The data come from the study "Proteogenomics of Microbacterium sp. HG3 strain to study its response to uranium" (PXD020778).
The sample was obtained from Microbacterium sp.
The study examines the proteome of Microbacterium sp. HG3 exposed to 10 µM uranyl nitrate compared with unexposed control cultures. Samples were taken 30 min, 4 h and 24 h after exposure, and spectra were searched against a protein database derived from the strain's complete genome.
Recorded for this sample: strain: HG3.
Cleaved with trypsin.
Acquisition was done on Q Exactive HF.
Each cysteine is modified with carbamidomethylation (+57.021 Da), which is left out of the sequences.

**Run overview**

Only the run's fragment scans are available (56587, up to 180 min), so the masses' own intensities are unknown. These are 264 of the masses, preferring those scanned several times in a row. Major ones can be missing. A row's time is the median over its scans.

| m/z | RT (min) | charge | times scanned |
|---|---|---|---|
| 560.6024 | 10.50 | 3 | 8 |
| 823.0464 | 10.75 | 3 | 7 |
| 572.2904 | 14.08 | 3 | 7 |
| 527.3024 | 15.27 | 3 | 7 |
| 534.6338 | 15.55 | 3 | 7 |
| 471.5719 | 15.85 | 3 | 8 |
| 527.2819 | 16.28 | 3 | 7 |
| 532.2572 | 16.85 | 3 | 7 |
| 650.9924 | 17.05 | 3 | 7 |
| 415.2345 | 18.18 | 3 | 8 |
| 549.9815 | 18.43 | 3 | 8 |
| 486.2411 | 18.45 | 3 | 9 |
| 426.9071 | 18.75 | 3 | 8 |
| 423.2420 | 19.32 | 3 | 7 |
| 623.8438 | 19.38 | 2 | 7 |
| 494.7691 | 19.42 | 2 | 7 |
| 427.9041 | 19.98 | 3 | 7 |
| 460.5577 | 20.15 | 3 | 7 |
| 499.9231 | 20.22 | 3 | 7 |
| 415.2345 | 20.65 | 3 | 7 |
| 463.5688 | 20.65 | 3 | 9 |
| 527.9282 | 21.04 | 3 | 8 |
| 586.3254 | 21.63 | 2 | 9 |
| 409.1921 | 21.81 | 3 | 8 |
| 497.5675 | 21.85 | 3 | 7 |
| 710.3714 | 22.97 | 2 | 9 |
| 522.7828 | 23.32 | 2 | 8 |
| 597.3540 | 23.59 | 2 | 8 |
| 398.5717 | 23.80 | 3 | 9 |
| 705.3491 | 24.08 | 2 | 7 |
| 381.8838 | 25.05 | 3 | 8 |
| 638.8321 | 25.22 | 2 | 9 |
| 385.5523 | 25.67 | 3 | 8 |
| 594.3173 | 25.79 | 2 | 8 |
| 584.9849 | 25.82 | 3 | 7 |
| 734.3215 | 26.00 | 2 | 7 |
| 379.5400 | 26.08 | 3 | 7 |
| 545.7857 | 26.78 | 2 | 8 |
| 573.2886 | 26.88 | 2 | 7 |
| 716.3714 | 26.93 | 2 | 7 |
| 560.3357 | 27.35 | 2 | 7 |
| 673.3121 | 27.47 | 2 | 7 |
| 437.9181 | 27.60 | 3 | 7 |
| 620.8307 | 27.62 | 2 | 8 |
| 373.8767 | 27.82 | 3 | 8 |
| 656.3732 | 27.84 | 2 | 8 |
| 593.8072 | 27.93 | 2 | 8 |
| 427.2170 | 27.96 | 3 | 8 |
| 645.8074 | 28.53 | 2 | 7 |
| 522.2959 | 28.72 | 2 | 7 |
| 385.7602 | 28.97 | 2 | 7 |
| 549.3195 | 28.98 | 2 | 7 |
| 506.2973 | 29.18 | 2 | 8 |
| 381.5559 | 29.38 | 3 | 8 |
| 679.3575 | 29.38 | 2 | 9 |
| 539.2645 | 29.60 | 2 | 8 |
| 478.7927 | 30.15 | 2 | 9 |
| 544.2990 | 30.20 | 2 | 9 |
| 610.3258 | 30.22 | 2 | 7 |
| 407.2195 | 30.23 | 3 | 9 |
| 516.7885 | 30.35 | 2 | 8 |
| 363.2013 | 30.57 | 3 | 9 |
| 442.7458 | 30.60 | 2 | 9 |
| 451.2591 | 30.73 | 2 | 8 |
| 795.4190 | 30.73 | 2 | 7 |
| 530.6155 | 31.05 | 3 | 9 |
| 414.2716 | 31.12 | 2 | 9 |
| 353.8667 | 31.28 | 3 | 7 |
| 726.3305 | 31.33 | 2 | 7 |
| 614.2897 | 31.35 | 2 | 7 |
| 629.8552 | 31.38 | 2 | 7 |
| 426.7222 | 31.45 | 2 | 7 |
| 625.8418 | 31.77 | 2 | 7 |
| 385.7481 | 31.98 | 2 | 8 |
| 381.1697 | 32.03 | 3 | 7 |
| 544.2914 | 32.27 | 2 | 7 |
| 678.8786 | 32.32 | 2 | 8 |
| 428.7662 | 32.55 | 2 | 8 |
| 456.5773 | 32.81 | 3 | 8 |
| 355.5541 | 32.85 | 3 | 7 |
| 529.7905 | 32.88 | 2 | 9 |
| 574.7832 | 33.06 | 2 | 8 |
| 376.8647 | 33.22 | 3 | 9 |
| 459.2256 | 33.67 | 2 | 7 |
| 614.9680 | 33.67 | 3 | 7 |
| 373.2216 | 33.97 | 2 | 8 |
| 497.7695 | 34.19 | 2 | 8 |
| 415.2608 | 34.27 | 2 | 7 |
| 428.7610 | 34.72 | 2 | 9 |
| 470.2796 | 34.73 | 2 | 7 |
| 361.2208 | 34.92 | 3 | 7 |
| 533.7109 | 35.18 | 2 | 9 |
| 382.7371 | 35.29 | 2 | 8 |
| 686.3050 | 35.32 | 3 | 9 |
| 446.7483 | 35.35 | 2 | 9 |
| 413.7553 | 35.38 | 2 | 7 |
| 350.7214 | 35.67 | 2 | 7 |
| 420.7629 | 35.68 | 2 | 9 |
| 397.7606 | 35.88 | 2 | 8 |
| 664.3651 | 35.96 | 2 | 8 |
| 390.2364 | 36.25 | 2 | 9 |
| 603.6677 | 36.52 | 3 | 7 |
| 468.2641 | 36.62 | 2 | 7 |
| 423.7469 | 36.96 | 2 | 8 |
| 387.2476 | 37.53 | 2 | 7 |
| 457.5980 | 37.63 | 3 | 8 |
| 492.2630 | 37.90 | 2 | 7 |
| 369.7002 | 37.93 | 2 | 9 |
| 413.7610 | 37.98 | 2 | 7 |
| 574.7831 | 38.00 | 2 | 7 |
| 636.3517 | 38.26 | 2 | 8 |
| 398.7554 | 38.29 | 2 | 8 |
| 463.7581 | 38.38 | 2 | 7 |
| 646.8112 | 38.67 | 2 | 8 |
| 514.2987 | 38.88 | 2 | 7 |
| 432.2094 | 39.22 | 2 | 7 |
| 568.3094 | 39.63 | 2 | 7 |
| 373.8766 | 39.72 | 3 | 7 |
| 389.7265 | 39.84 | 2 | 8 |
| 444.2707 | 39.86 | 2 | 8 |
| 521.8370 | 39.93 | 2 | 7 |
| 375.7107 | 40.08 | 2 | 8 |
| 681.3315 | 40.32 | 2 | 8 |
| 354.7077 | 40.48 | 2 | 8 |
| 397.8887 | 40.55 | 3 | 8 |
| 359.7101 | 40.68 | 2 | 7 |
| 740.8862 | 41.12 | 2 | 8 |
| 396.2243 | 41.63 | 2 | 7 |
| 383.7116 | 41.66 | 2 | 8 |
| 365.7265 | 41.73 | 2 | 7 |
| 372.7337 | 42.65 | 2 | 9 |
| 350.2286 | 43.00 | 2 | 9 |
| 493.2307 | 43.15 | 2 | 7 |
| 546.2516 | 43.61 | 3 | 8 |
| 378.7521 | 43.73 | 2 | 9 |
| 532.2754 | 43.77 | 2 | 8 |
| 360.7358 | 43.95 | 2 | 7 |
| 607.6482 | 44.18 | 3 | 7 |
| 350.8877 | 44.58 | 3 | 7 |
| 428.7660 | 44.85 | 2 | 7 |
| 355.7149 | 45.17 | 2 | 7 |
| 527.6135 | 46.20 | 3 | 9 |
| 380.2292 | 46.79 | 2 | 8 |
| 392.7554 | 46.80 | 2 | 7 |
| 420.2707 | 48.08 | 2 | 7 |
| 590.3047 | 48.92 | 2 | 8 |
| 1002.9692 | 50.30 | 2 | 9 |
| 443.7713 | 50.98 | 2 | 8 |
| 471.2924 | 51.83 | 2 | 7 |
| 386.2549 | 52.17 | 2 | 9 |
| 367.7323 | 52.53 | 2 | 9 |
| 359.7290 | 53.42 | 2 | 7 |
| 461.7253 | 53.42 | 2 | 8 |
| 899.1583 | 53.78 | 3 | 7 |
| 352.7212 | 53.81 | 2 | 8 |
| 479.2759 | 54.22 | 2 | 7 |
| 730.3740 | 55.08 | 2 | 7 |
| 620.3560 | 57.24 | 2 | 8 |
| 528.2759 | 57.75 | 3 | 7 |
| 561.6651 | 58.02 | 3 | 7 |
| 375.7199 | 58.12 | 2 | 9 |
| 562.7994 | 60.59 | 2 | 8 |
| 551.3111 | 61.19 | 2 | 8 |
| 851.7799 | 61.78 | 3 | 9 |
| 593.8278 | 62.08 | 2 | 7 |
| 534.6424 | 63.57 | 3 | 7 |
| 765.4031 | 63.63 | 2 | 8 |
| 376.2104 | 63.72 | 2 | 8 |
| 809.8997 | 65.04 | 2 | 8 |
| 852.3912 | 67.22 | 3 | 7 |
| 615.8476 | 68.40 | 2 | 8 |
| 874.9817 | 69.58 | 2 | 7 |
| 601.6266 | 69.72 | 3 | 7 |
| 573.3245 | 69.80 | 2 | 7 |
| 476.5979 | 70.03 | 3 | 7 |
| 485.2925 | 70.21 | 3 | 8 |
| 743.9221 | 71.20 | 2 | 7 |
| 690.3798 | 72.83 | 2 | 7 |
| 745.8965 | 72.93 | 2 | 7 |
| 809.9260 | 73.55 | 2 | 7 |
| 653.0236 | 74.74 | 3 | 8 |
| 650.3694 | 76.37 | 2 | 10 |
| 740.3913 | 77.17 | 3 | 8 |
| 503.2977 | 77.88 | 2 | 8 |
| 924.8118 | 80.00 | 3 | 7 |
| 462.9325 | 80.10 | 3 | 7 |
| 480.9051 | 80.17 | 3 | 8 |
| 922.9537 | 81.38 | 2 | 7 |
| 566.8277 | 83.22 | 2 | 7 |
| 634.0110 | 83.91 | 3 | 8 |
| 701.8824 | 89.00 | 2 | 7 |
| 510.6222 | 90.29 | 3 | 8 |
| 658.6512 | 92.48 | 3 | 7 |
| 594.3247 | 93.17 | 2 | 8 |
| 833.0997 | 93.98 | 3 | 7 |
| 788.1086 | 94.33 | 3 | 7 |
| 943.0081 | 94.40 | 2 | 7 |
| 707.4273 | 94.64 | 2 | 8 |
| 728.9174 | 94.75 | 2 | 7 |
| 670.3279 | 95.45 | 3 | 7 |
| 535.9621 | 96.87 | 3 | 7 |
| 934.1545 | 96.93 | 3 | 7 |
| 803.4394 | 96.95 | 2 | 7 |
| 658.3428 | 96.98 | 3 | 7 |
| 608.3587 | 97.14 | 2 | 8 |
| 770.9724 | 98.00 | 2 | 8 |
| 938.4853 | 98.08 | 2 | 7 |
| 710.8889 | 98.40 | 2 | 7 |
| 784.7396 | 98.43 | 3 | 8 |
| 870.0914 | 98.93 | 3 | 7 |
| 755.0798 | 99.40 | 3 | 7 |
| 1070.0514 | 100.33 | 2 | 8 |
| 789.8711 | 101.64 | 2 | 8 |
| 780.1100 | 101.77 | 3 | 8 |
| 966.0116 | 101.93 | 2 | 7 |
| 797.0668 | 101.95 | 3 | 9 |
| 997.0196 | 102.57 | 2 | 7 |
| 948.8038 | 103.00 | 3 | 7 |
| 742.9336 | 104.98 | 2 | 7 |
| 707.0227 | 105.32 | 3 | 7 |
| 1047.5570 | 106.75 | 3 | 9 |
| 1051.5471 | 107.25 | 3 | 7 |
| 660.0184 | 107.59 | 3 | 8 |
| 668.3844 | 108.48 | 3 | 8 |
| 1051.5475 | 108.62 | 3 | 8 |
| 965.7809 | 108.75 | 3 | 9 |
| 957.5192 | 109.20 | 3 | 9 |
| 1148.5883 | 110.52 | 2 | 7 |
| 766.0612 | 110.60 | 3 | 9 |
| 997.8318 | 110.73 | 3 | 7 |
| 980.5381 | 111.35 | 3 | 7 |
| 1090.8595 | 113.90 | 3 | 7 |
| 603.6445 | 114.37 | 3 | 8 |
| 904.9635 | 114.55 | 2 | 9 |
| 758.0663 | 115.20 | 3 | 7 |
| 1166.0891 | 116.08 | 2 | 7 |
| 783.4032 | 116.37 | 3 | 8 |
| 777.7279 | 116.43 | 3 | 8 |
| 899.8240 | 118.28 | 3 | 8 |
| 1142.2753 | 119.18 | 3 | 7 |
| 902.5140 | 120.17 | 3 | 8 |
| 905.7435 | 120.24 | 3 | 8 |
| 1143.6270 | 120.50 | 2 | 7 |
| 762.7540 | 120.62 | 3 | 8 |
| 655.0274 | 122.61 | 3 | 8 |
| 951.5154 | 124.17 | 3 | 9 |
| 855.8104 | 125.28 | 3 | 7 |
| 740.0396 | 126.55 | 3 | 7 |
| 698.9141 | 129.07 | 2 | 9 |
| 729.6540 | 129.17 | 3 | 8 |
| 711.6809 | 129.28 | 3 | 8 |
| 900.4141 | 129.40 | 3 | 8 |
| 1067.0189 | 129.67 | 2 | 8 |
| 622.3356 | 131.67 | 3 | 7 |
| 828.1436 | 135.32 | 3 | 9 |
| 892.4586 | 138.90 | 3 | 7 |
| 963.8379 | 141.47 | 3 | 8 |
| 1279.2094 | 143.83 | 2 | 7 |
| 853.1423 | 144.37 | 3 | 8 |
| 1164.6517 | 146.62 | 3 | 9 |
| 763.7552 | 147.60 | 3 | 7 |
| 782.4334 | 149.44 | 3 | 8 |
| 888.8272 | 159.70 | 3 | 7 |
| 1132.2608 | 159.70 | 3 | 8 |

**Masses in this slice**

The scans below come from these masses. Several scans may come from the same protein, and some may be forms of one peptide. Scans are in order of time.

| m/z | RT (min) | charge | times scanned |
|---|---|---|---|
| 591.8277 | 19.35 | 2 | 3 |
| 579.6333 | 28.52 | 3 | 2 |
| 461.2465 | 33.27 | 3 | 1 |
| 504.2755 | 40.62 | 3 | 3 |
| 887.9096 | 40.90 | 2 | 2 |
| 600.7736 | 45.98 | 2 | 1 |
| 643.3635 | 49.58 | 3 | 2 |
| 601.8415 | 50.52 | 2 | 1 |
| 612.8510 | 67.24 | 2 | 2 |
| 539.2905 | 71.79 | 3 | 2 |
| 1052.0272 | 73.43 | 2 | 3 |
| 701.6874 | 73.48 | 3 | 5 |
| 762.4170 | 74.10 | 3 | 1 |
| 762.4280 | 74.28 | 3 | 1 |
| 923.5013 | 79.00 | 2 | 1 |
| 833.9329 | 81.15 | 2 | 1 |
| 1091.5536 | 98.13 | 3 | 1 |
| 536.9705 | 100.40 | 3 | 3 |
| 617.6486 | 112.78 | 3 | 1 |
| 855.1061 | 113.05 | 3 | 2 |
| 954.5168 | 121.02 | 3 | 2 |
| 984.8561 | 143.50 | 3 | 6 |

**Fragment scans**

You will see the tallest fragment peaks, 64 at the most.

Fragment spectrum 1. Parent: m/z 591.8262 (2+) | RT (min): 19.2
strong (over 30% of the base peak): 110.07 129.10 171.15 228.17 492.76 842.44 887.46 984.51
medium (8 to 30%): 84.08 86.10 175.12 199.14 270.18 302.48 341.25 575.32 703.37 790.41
Proposed peptide: VVPPSQSEAIR (prob. 0.99)
Ions assigned: imm. L/I at 86.10, a2 at 171.15, y1 at 175.12, b2 at 199.14, y9++ at 492.76, y5 at 575.32, y6 at 703.37, y7 at 790.41, y8 at 887.46, y9 at 984.51

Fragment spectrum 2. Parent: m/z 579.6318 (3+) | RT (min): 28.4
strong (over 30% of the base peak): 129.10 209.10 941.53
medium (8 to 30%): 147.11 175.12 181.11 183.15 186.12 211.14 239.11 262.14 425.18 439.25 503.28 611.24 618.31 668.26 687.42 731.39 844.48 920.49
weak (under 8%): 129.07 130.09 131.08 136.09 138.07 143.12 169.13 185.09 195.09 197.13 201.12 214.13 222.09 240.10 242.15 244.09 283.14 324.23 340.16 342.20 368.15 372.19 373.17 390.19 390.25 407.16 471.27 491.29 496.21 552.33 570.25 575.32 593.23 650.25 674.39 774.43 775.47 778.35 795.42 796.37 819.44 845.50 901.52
Proposed peptide: HATDADGKPLIDLQDK (prob. 0.99)
Ions assigned: y1-H2O at 129.10, y1-NH3 at 130.09, y1 at 147.11, a2 at 181.11, int PL-CO at 183.15, int GK at 186.12, b2 at 209.10, int PL at 211.14, int LQ at 242.15, int QD at 244.09, y2 at 262.14, int PLI at 324.23, int LID at 342.20, y3-H2O at 372.19, y3-NH3 at 373.17, y3 at 390.19, b4-H2O at 407.16, b4 at 425.18, int PLID at 439.25, y8++ at 471.27, b5 at 496.21, y4 at 503.28, b6-H2O at 593.23, b6 at 611.24, y5 at 618.31, b7-H2O at 650.25, b7 at 668.26, y6 at 731.39, b8-H2O at 778.35, b8 at 796.37, y7 at 844.48, y8 at 941.53

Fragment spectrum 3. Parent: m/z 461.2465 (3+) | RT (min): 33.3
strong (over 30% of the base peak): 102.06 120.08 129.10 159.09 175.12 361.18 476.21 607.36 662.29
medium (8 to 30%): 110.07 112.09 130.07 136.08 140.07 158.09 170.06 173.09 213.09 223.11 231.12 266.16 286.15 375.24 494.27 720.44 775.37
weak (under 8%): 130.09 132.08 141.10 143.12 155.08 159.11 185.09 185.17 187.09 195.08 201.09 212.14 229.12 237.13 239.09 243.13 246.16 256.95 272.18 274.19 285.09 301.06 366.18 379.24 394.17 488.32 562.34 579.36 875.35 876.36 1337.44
Proposed peptide: KHVEILWDGER (prob. 0.99)
Ions assigned: imm. E at 102.06, imm. H at 110.07, imm. R-NH3 at 112.09, y1-NH3 at 158.09, imm. W at 159.09, y1 at 175.12, int VE at 229.12, int HV at 237.13, int EI at 243.13, b2 at 266.16, y2-H2O at 286.15, y3 at 361.18, int HVE at 366.18, y4 at 476.21, b4 at 494.27, a5 at 579.36, b5 at 607.36, y5 at 662.29, b6 at 720.44, y6 at 775.37

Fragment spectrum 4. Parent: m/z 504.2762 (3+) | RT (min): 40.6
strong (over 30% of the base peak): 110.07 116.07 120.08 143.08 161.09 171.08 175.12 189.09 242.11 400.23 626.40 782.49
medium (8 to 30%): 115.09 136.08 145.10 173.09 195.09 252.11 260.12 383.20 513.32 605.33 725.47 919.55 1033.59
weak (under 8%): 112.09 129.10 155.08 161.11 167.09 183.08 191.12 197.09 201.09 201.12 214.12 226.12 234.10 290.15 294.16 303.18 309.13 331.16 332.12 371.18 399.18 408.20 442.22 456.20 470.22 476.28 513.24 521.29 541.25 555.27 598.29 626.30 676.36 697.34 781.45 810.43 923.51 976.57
Proposed peptide: STAAFGGHGVILPQR (prob. 0.99)
Ions assigned: imm. H at 110.07, imm. R-NH3 at 112.09, int AA-CO at 115.09, imm. F at 120.08, int AA at 143.08, int TA-CO at 145.10, int TA-H2O at 155.08, a2 at 161.09, int GH-CO at 167.09, b2-H2O at 171.08, int TA at 173.09, y1 at 175.12, b2 at 189.09, int GH at 195.09, int PQ at 226.12, b3-H2O at 242.11, int GGH at 252.11, b3 at 260.12, int HGV at 294.16, y2 at 303.18, int GGHG at 309.13, b4 at 331.16, y3-NH3 at 383.20, int FGGH at 399.18, y3 at 400.23, y4 at 513.32, y5 at 626.40, y6 at 725.47, y7 at 782.49, y8 at 919.55, y9 at 976.57, y10 at 1033.59

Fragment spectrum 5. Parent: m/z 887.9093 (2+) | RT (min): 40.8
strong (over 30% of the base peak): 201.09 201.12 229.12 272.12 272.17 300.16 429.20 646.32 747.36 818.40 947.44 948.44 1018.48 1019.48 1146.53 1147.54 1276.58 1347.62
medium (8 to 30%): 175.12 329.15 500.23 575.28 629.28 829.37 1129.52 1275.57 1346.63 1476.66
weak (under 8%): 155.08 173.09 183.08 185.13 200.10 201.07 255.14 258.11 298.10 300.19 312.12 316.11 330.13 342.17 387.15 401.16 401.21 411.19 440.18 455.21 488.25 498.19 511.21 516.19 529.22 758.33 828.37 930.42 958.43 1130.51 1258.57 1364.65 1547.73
Proposed peptide: DIAEAEQAEATASSEPR (prob. 0.99)
Ions assigned: int AT-H2O at 155.08, int AT at 173.09, y1 at 175.12, int AE-H2O at 183.08, int IA at 185.13, int QA at 200.10, int AE at 201.09, a2 at 201.12, b2 at 229.12, y2-NH3 at 255.14, int EQ at 258.11, int AEA at 272.12, y2 at 272.17, b3 at 300.16, int EAE-H2O at 312.12, int AEQ at 329.15, int EAE at 330.13, y3 at 401.21, b4-H2O at 411.19, b4 at 429.20, y4 at 488.25, b5 at 500.23, y5 at 575.28, b6 at 629.28, y6 at 646.32, y7 at 747.36, y8 at 818.40, b8 at 828.37, y9-NH3 at 930.42, y9 at 947.44, y10 at 1018.48, b11 at 1129.52, y11 at 1146.53, y12-NH3 at 1258.57, y12 at 1275.57, y13 at 1346.63

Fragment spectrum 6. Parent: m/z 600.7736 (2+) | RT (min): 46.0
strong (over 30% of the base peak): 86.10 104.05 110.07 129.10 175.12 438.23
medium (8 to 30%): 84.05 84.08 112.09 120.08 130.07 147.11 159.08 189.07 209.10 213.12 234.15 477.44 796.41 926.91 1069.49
Proposed peptide: MGSENMIGFSK (prob. 0.99)
Ions assigned: imm. E-H2O at 84.05, imm. K-NH3 at 84.08, imm. L/I at 86.10, imm. M at 104.05, imm. F at 120.08, y1-H2O at 129.10, y1 at 147.11, b2 at 189.07, y2 at 234.15, y4 at 438.23, y7 at 796.41, y10 at 1069.49

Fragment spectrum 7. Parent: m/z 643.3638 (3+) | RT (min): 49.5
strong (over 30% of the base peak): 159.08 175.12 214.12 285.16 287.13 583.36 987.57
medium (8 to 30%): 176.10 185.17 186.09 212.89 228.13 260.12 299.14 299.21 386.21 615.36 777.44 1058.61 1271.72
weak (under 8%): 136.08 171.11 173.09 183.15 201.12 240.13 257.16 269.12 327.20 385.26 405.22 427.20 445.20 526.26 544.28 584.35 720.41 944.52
Proposed peptide: SATGQVIGGVAPIGHPTPLR (prob. 0.99)
Ions assigned: b2 at 159.08, int IG at 171.11, int AT at 173.09, y1 at 175.12, int GQ at 186.09, int GGV at 214.12, int QV at 228.13, b3 at 260.12, int TGQ-H2O at 269.12, int GQV at 285.16, int TGQ at 287.13, b4-H2O at 299.14, int VIGG at 327.20, y3 at 385.26, int TGQV at 386.21, int PIGH at 405.22, b5-H2O at 427.20, b5 at 445.20, b6-H2O at 526.26, b6 at 544.28, y5 at 583.36, y6 at 720.41, y7 at 777.44, y9 at 987.57, y10 at 1058.61, y13 at 1271.72

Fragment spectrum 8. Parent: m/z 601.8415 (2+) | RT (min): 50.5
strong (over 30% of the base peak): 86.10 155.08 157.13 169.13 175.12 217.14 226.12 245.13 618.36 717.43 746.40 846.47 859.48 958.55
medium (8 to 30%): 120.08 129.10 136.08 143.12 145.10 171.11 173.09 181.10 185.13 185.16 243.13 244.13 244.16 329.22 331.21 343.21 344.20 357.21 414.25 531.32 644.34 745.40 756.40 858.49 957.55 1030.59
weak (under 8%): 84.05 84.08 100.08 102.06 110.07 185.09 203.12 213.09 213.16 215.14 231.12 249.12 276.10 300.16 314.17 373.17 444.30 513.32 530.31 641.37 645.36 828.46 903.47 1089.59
Proposed peptide: ATAIEVSSLGVR (prob. 0.99)
Ions assigned: imm. E-H2O at 84.05, imm. L/I at 86.10, imm. E at 102.06, a2 at 145.10, b2-H2O at 155.08, int AI-CO at 157.13, b2 at 173.09, y1 at 175.12, int AI at 185.13, int IE-CO at 215.14, b3-H2O at 226.12, int IE at 243.13, b3 at 244.13, int AIE at 314.17, a4 at 329.22, y3 at 331.21, b4 at 357.21, y4 at 444.30, y5-H2O at 513.32, y5 at 531.32, y6 at 618.36, y7 at 717.43, y8-H2O at 828.46, y8 at 846.47, y10 at 1030.59
Probably mixed in: GLEFDQVAPAR/2 at m/z 601.81, with b2 at 171.11, b3 at 300.16, y3 at 343.21, y4 at 414.25, y6 at 641.37, y7 at 756.40, y8 at 903.47

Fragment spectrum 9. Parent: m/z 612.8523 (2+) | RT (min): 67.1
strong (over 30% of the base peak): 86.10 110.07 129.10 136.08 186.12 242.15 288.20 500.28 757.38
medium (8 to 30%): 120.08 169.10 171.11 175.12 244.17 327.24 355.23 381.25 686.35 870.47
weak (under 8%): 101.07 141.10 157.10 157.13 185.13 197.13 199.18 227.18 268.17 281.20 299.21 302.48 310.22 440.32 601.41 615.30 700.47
Proposed peptide: LGALLAADPDLR (prob. 0.99)
Ions assigned: imm. L/I at 86.10, int AL-CO at 157.13, b2 at 171.11, y1 at 175.12, int AL at 185.13, int LL-CO at 199.18, int LL at 227.18, b3 at 242.15, y2 at 288.20, a4 at 327.24, b4 at 355.23, y4 at 500.28, y6 at 686.35, y7 at 757.38, y8 at 870.47

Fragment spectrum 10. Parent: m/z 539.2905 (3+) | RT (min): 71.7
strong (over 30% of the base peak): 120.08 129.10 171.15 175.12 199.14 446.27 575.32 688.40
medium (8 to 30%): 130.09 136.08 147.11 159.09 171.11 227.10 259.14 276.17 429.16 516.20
Proposed peptide: VVTPESDSILEGITR (prob. 0.90)
Ions assigned: int GI at 171.11, a2 at 171.15, y1 at 175.12, b2 at 199.14, int PE at 227.10, y2-NH3 at 259.14, y2 at 276.17, int PESD at 429.16, y4 at 446.27, int PESDS at 516.20, y5 at 575.32, y6 at 688.40

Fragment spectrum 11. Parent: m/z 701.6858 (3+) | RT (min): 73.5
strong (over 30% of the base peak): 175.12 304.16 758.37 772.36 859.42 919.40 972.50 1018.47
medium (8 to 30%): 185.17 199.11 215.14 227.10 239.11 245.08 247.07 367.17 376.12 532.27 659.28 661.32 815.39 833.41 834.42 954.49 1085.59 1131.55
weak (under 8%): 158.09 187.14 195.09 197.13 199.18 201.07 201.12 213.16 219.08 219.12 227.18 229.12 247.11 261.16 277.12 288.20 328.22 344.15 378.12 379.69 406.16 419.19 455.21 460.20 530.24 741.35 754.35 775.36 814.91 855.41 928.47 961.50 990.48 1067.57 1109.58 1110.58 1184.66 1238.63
Proposed peptide: THQYELM[Oxidation]VILTPEIDER (prob. 0.99)
Ions assigned: y1-NH3 at 158.09, y1 at 175.12, int VI-CO at 185.17, int LT-CO at 187.14, int LT-H2O at 197.13, int TP at 199.11, int IL-CO at 199.18, int ID-CO at 201.12, int VI at 213.16, int LT at 215.14, int PE at 227.10, int IL at 227.18, int ID at 229.12, b2 at 239.11, int DE at 245.08, y2 at 304.16, int ILT at 328.22, b3 at 367.17, y6++ at 379.69, y3 at 419.19, int PEID at 455.21, b7++ at 460.20, b4 at 530.24, y4 at 532.27, b5 at 659.28, y5 at 661.32, y6-NH3 at 741.35, b6-H2O at 754.35, y6 at 758.37, b6 at 772.36, b14-NH3++ at 834.42, y7 at 859.42, b7 at 919.40, y8-H2O at 954.49, y8 at 972.50, b8 at 1018.47, y9-H2O at 1067.57, y9 at 1085.59, b9 at 1131.55, y10 at 1184.66

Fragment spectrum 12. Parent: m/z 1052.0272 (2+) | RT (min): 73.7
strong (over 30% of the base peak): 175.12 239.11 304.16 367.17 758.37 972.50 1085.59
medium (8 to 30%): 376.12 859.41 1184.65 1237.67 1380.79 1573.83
Same neutral mass as scan 11, at another charge and at about the same time. Shared peaks include scan 11's b3, y1, y2, y6, y7, y8, y9 and y10.
Proposed peptide: THQYELM[Oxidation]VILTPEIDER (prob. 0.99)
Ions assigned: y1 at 175.12, b2 at 239.11, y2 at 304.16, b3 at 367.17, y6 at 758.37, y7 at 859.41, y8 at 972.50, y9 at 1085.59, y10 at 1184.65, y13 at 1573.83

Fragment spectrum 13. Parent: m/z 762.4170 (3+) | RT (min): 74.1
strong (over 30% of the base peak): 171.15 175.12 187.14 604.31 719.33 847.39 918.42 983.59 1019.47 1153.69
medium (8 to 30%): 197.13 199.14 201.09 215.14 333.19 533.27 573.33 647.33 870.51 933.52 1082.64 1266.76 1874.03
Proposed peptide: TLTTRPSLIVALTAQDAAESAR (prob. 0.99)
Ions assigned: y1 at 175.12, a2 at 187.14, b2-H2O at 197.13, int AE at 201.09, b2 at 215.14, y3 at 333.19, y5 at 533.27, b5 at 573.33, y6 at 604.31, y7 at 719.33, y8 at 847.39, b8 at 870.51, y9 at 918.42, b9 at 983.59, y10 at 1019.47, b10 at 1082.64, b11 at 1153.69, b12 at 1266.76

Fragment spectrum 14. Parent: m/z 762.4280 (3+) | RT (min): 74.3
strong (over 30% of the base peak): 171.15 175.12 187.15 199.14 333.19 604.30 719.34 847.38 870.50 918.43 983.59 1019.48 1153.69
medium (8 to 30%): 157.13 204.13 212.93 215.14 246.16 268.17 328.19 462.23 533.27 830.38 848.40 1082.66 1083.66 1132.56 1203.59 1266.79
The same precursor as scan 13 and at about the same time. Shared peaks include scan 13's y1, y3, y5, y6, y7, y8, y9 and y10.
Proposed peptide: TLTTRPSLIVALTAQDAAESAR (prob. 0.90)
Ions assigned: y1 at 175.12, a2 at 187.15, b2 at 215.14, y2 at 246.16, y3 at 333.19, y4 at 462.23, y5 at 533.27, y6 at 604.30, y7 at 719.34, y8 at 847.38, b8 at 870.50, y9 at 918.43, b9 at 983.59, y10 at 1019.48, b10 at 1082.66, b10 isotope at 1083.66, y11 at 1132.56, b11 at 1153.69, y12 at 1203.59, b12 at 1266.79

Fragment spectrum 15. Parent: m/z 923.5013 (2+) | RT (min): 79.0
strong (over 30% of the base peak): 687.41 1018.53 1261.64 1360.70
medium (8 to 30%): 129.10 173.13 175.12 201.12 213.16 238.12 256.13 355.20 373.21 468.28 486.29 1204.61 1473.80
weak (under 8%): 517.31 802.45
Proposed peptide: ATTVLVGSVTDDGISALAR (prob. 0.99)
Ions assigned: int TV-CO at 173.13, y1 at 175.12, int TV at 201.12, int VL at 213.16, b3-H2O at 256.13, b4-H2O at 355.20, b4 at 373.21, b5-H2O at 468.28, b5 at 486.29, y5 at 517.31, y7 at 687.41, y8 at 802.45, y10 at 1018.53, y12 at 1204.61, y13 at 1261.64, y14 at 1360.70, y15 at 1473.80

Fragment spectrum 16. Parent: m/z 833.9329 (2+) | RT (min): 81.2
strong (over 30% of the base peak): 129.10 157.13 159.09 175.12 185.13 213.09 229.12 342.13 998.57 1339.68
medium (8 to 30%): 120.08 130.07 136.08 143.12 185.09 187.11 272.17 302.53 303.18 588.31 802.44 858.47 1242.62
Proposed peptide: IDVPDEPVTILGDAGR (prob. 0.99)
Ions assigned: y1 at 175.12, b2 at 229.12, y3 at 303.18, int PDE at 342.13, y6 at 588.31, y8 at 802.44, y10 at 998.57, y12 at 1242.62, y13 at 1339.68

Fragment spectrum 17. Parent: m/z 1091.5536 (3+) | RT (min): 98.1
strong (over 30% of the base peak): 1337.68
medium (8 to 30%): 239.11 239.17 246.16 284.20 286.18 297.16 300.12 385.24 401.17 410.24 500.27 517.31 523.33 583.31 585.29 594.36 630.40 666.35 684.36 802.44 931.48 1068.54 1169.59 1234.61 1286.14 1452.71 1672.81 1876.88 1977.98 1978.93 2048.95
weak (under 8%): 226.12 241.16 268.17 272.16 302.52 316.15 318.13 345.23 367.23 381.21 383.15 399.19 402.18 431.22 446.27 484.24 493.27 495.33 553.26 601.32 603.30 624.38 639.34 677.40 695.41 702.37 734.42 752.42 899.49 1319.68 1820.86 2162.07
Proposed peptide: LAVTDTTPAGALLATGFGYDPATHEGDIATVAR (prob. 0.99)
Ions assigned: int PAG at 226.12, int TH at 239.11, y2 at 246.16, int LAT-H2O at 268.17, int AVT at 272.16, b3 at 284.20, int LAT at 286.18, int PAGA at 297.16, int TDT-H2O at 300.12, int VTD at 316.15, int TDT at 318.13, y3 at 345.23, b4-H2O at 367.23, b4 at 385.24, int PAGAL at 410.24, y4 at 446.27, b5 at 500.27, y5 at 517.31, int PAGALL at 523.33, b6-H2O at 583.31, y11++ at 585.29, b6 at 601.32, y6 at 630.40, b7-H2O at 684.36, b7 at 702.37, y8 at 802.44, y9 at 931.48, y10 at 1068.54, y11 at 1169.59, y26++ at 1286.14, y13-H2O at 1319.68, y13 at 1337.68, y14 at 1452.71, y16 at 1672.81, y18 at 1876.88, y20 at 2048.95, y21 at 2162.07

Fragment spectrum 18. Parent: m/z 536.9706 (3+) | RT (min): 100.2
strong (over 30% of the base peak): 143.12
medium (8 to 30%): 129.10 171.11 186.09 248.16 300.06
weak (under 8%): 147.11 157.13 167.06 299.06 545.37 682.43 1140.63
Proposed peptide: GLGGALTDELHALLTK (prob. 0.90)
Ions assigned: y1-H2O at 129.10, a2 at 143.12, y1 at 147.11, b2 at 171.11, int GGA at 186.09, y2 at 248.16, y5 at 545.37, y6 at 682.43, y10 at 1140.63

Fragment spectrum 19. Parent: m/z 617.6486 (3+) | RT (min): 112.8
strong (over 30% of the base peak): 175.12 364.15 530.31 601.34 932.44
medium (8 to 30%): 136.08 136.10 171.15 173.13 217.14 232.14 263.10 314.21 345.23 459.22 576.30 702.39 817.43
Proposed peptide: FDTLVVMIDDTAGQLGR (prob. 0.99)
Ions assigned: y1 at 175.12, y2 at 232.14, b2 at 263.10, int TLV at 314.21, y3 at 345.23, b3 at 364.15, b4-H2O at 459.22, y5 at 530.31, b5 at 576.30, y6 at 601.34, y7 at 702.39, y9 at 932.44

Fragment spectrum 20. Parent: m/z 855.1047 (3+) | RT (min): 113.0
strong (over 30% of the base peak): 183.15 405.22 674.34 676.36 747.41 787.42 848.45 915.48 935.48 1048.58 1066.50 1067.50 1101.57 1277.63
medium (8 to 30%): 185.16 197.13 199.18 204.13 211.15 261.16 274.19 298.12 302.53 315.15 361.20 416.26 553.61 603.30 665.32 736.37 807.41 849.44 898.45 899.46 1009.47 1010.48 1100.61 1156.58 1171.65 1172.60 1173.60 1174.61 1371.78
Proposed peptide: unidentified

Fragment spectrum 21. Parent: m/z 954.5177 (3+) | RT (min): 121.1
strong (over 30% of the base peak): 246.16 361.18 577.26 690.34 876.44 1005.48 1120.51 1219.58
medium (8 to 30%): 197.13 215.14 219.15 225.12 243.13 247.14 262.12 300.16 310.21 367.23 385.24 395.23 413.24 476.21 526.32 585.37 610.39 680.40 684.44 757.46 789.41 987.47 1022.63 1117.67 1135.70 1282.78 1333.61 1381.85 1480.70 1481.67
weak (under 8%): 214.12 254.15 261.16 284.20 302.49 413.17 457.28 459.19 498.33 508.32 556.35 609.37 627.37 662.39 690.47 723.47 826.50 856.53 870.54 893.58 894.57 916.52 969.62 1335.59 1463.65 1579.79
Proposed peptide: ELGLLTAKPVIFVFNVDESVLTDDAR (prob. 0.99)
Ions assigned: int PV at 197.13, int NV at 214.12, a2 at 215.14, int FV-CO at 219.15, b2-H2O at 225.12, b2 at 243.13, y2 at 246.16, int FV at 247.14, int IF at 261.16, int FN at 262.12, int LGL at 284.20, b3 at 300.16, int PVI at 310.21, y3 at 361.18, a4 at 385.24, b4-H2O at 395.23, b4 at 413.24, int PVIF at 457.28, y4-NH3 at 459.19, y4 at 476.21, a5 at 498.33, b5-H2O at 508.32, b5 at 526.32, int PVIFV at 556.35, y5 at 577.26, b6-H2O at 609.37, b6 at 627.37, b7-H2O at 680.40, y6 at 690.34, y7 at 789.41, b8 at 826.50, y8 at 876.44, y9-H2O at 987.47, y9 at 1005.48, b10 at 1022.63, y10 at 1120.51, b11 at 1135.70, y11 at 1219.58, b12 at 1282.78, y12 at 1333.61, b13 at 1381.85, y13-NH3 at 1463.65, y13 at 1480.70

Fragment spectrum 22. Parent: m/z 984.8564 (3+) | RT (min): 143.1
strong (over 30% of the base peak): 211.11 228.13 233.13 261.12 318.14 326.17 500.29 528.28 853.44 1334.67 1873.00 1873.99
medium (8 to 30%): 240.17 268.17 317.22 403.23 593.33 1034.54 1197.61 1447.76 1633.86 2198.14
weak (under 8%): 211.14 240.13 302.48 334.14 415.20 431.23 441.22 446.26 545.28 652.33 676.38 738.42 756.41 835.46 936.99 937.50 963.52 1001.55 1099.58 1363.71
Proposed peptide: VQPYGPIPLDPAASVLHYAQEIFEGIK (prob. 0.99)
Ions assigned: b2-NH3 at 211.11, b2 at 228.13, int PAA at 240.13, int GPI at 268.17, y3 at 317.22, int PYG at 318.14, int PLD at 326.17, int FEG at 334.14, int YGPI at 431.23, y4 at 446.26, int PYGPI at 528.28, b5 at 545.28, y5 at 593.33, y7 at 835.46, y17++ at 936.99, y8 at 963.52, y9 at 1034.54, y20++ at 1099.58, y10 at 1197.61, y11 at 1334.67, y12 at 1447.76, y14 at 1633.86, y17 at 1873.00, y17 isotope at 1873.99, y20 at 2198.14

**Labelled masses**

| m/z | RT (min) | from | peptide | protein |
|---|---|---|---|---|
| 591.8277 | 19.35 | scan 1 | VVPPSQSEAIR | Prolyl oligopeptidase family serine peptidase (A0ACD4B934) |
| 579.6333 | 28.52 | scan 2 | HATDADGKPLIDLQDK | - |
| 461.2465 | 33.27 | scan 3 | KHVEILWDGER | DUF2662 domain-containing protein (A0AAD3X210) |
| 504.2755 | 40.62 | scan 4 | STAAFGGHGVILPQR | - |
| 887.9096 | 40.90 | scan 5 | DIAEAEQAEATASSEPR | - |
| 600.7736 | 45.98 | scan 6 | MGSENMIGFSK | Uncharacterized protein (A0A4Y4BBX6) |
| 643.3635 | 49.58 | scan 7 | SATGQVIGGVAPIGHPTPLR | - |
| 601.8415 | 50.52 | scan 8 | ATAIEVSSLGVR | - |
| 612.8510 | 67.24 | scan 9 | LGALLAADPDLR | - |
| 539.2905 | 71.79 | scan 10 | VVTPESDSILEGITR | Branched-chain amino acid aminotransferase (A0ACD4B1Y8) |
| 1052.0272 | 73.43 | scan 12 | THQYELM[Oxidation]VILTPEIDER | rpsF |
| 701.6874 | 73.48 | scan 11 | THQYELM[Oxidation]VILTPEIDER | rpsF |
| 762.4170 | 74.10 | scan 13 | TLTTRPSLIVALTAQDAAESAR | DUF58 domain-containing protein (A0ACD4B2U5) |
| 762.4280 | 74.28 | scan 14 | TLTTRPSLIVALTAQDAAESAR | DUF58 domain-containing protein (A0ACD4B2U5) |
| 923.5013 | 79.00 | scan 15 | ATTVLVGSVTDDGISALAR | DUF58 domain-containing protein (A0ACD4B2U5) |
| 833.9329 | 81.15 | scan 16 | IDVPDEPVTILGDAGR | - |
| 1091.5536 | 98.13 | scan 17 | LAVTDTTPAGALLATGFGYDPATHEGDIATVAR | - |
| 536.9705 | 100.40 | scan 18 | GLGGALTDELHALLTK | - |
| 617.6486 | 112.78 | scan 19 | FDTLVVMIDDTAGQLGR | - |
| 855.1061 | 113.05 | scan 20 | unlabelled | - |
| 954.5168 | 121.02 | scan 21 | ELGLLTAKPVIFVFNVDESVLTDDAR | - |
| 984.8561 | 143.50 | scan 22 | VQPYGPIPLDPAASVLHYAQEIFEGIK | Branched-chain amino acid aminotransferase (A0ACD4B1Y8) |

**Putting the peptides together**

- Scans 10 and 22: 2 peptides of Branched-chain amino acid aminotransferase (NMQ05_10025, A0ACD4B1Y8, Microbacterium maritypicum). These scans cover residues 62-88 and 259-273 of its 366 residues.
- Scans 13, 14 and 15: 2 peptides of DUF58 domain-containing protein (NMQ05_11325, A0ACD4B2U5, Microbacterium maritypicum). These scans cover residues 324-345 and 357-375 of its 435 residues.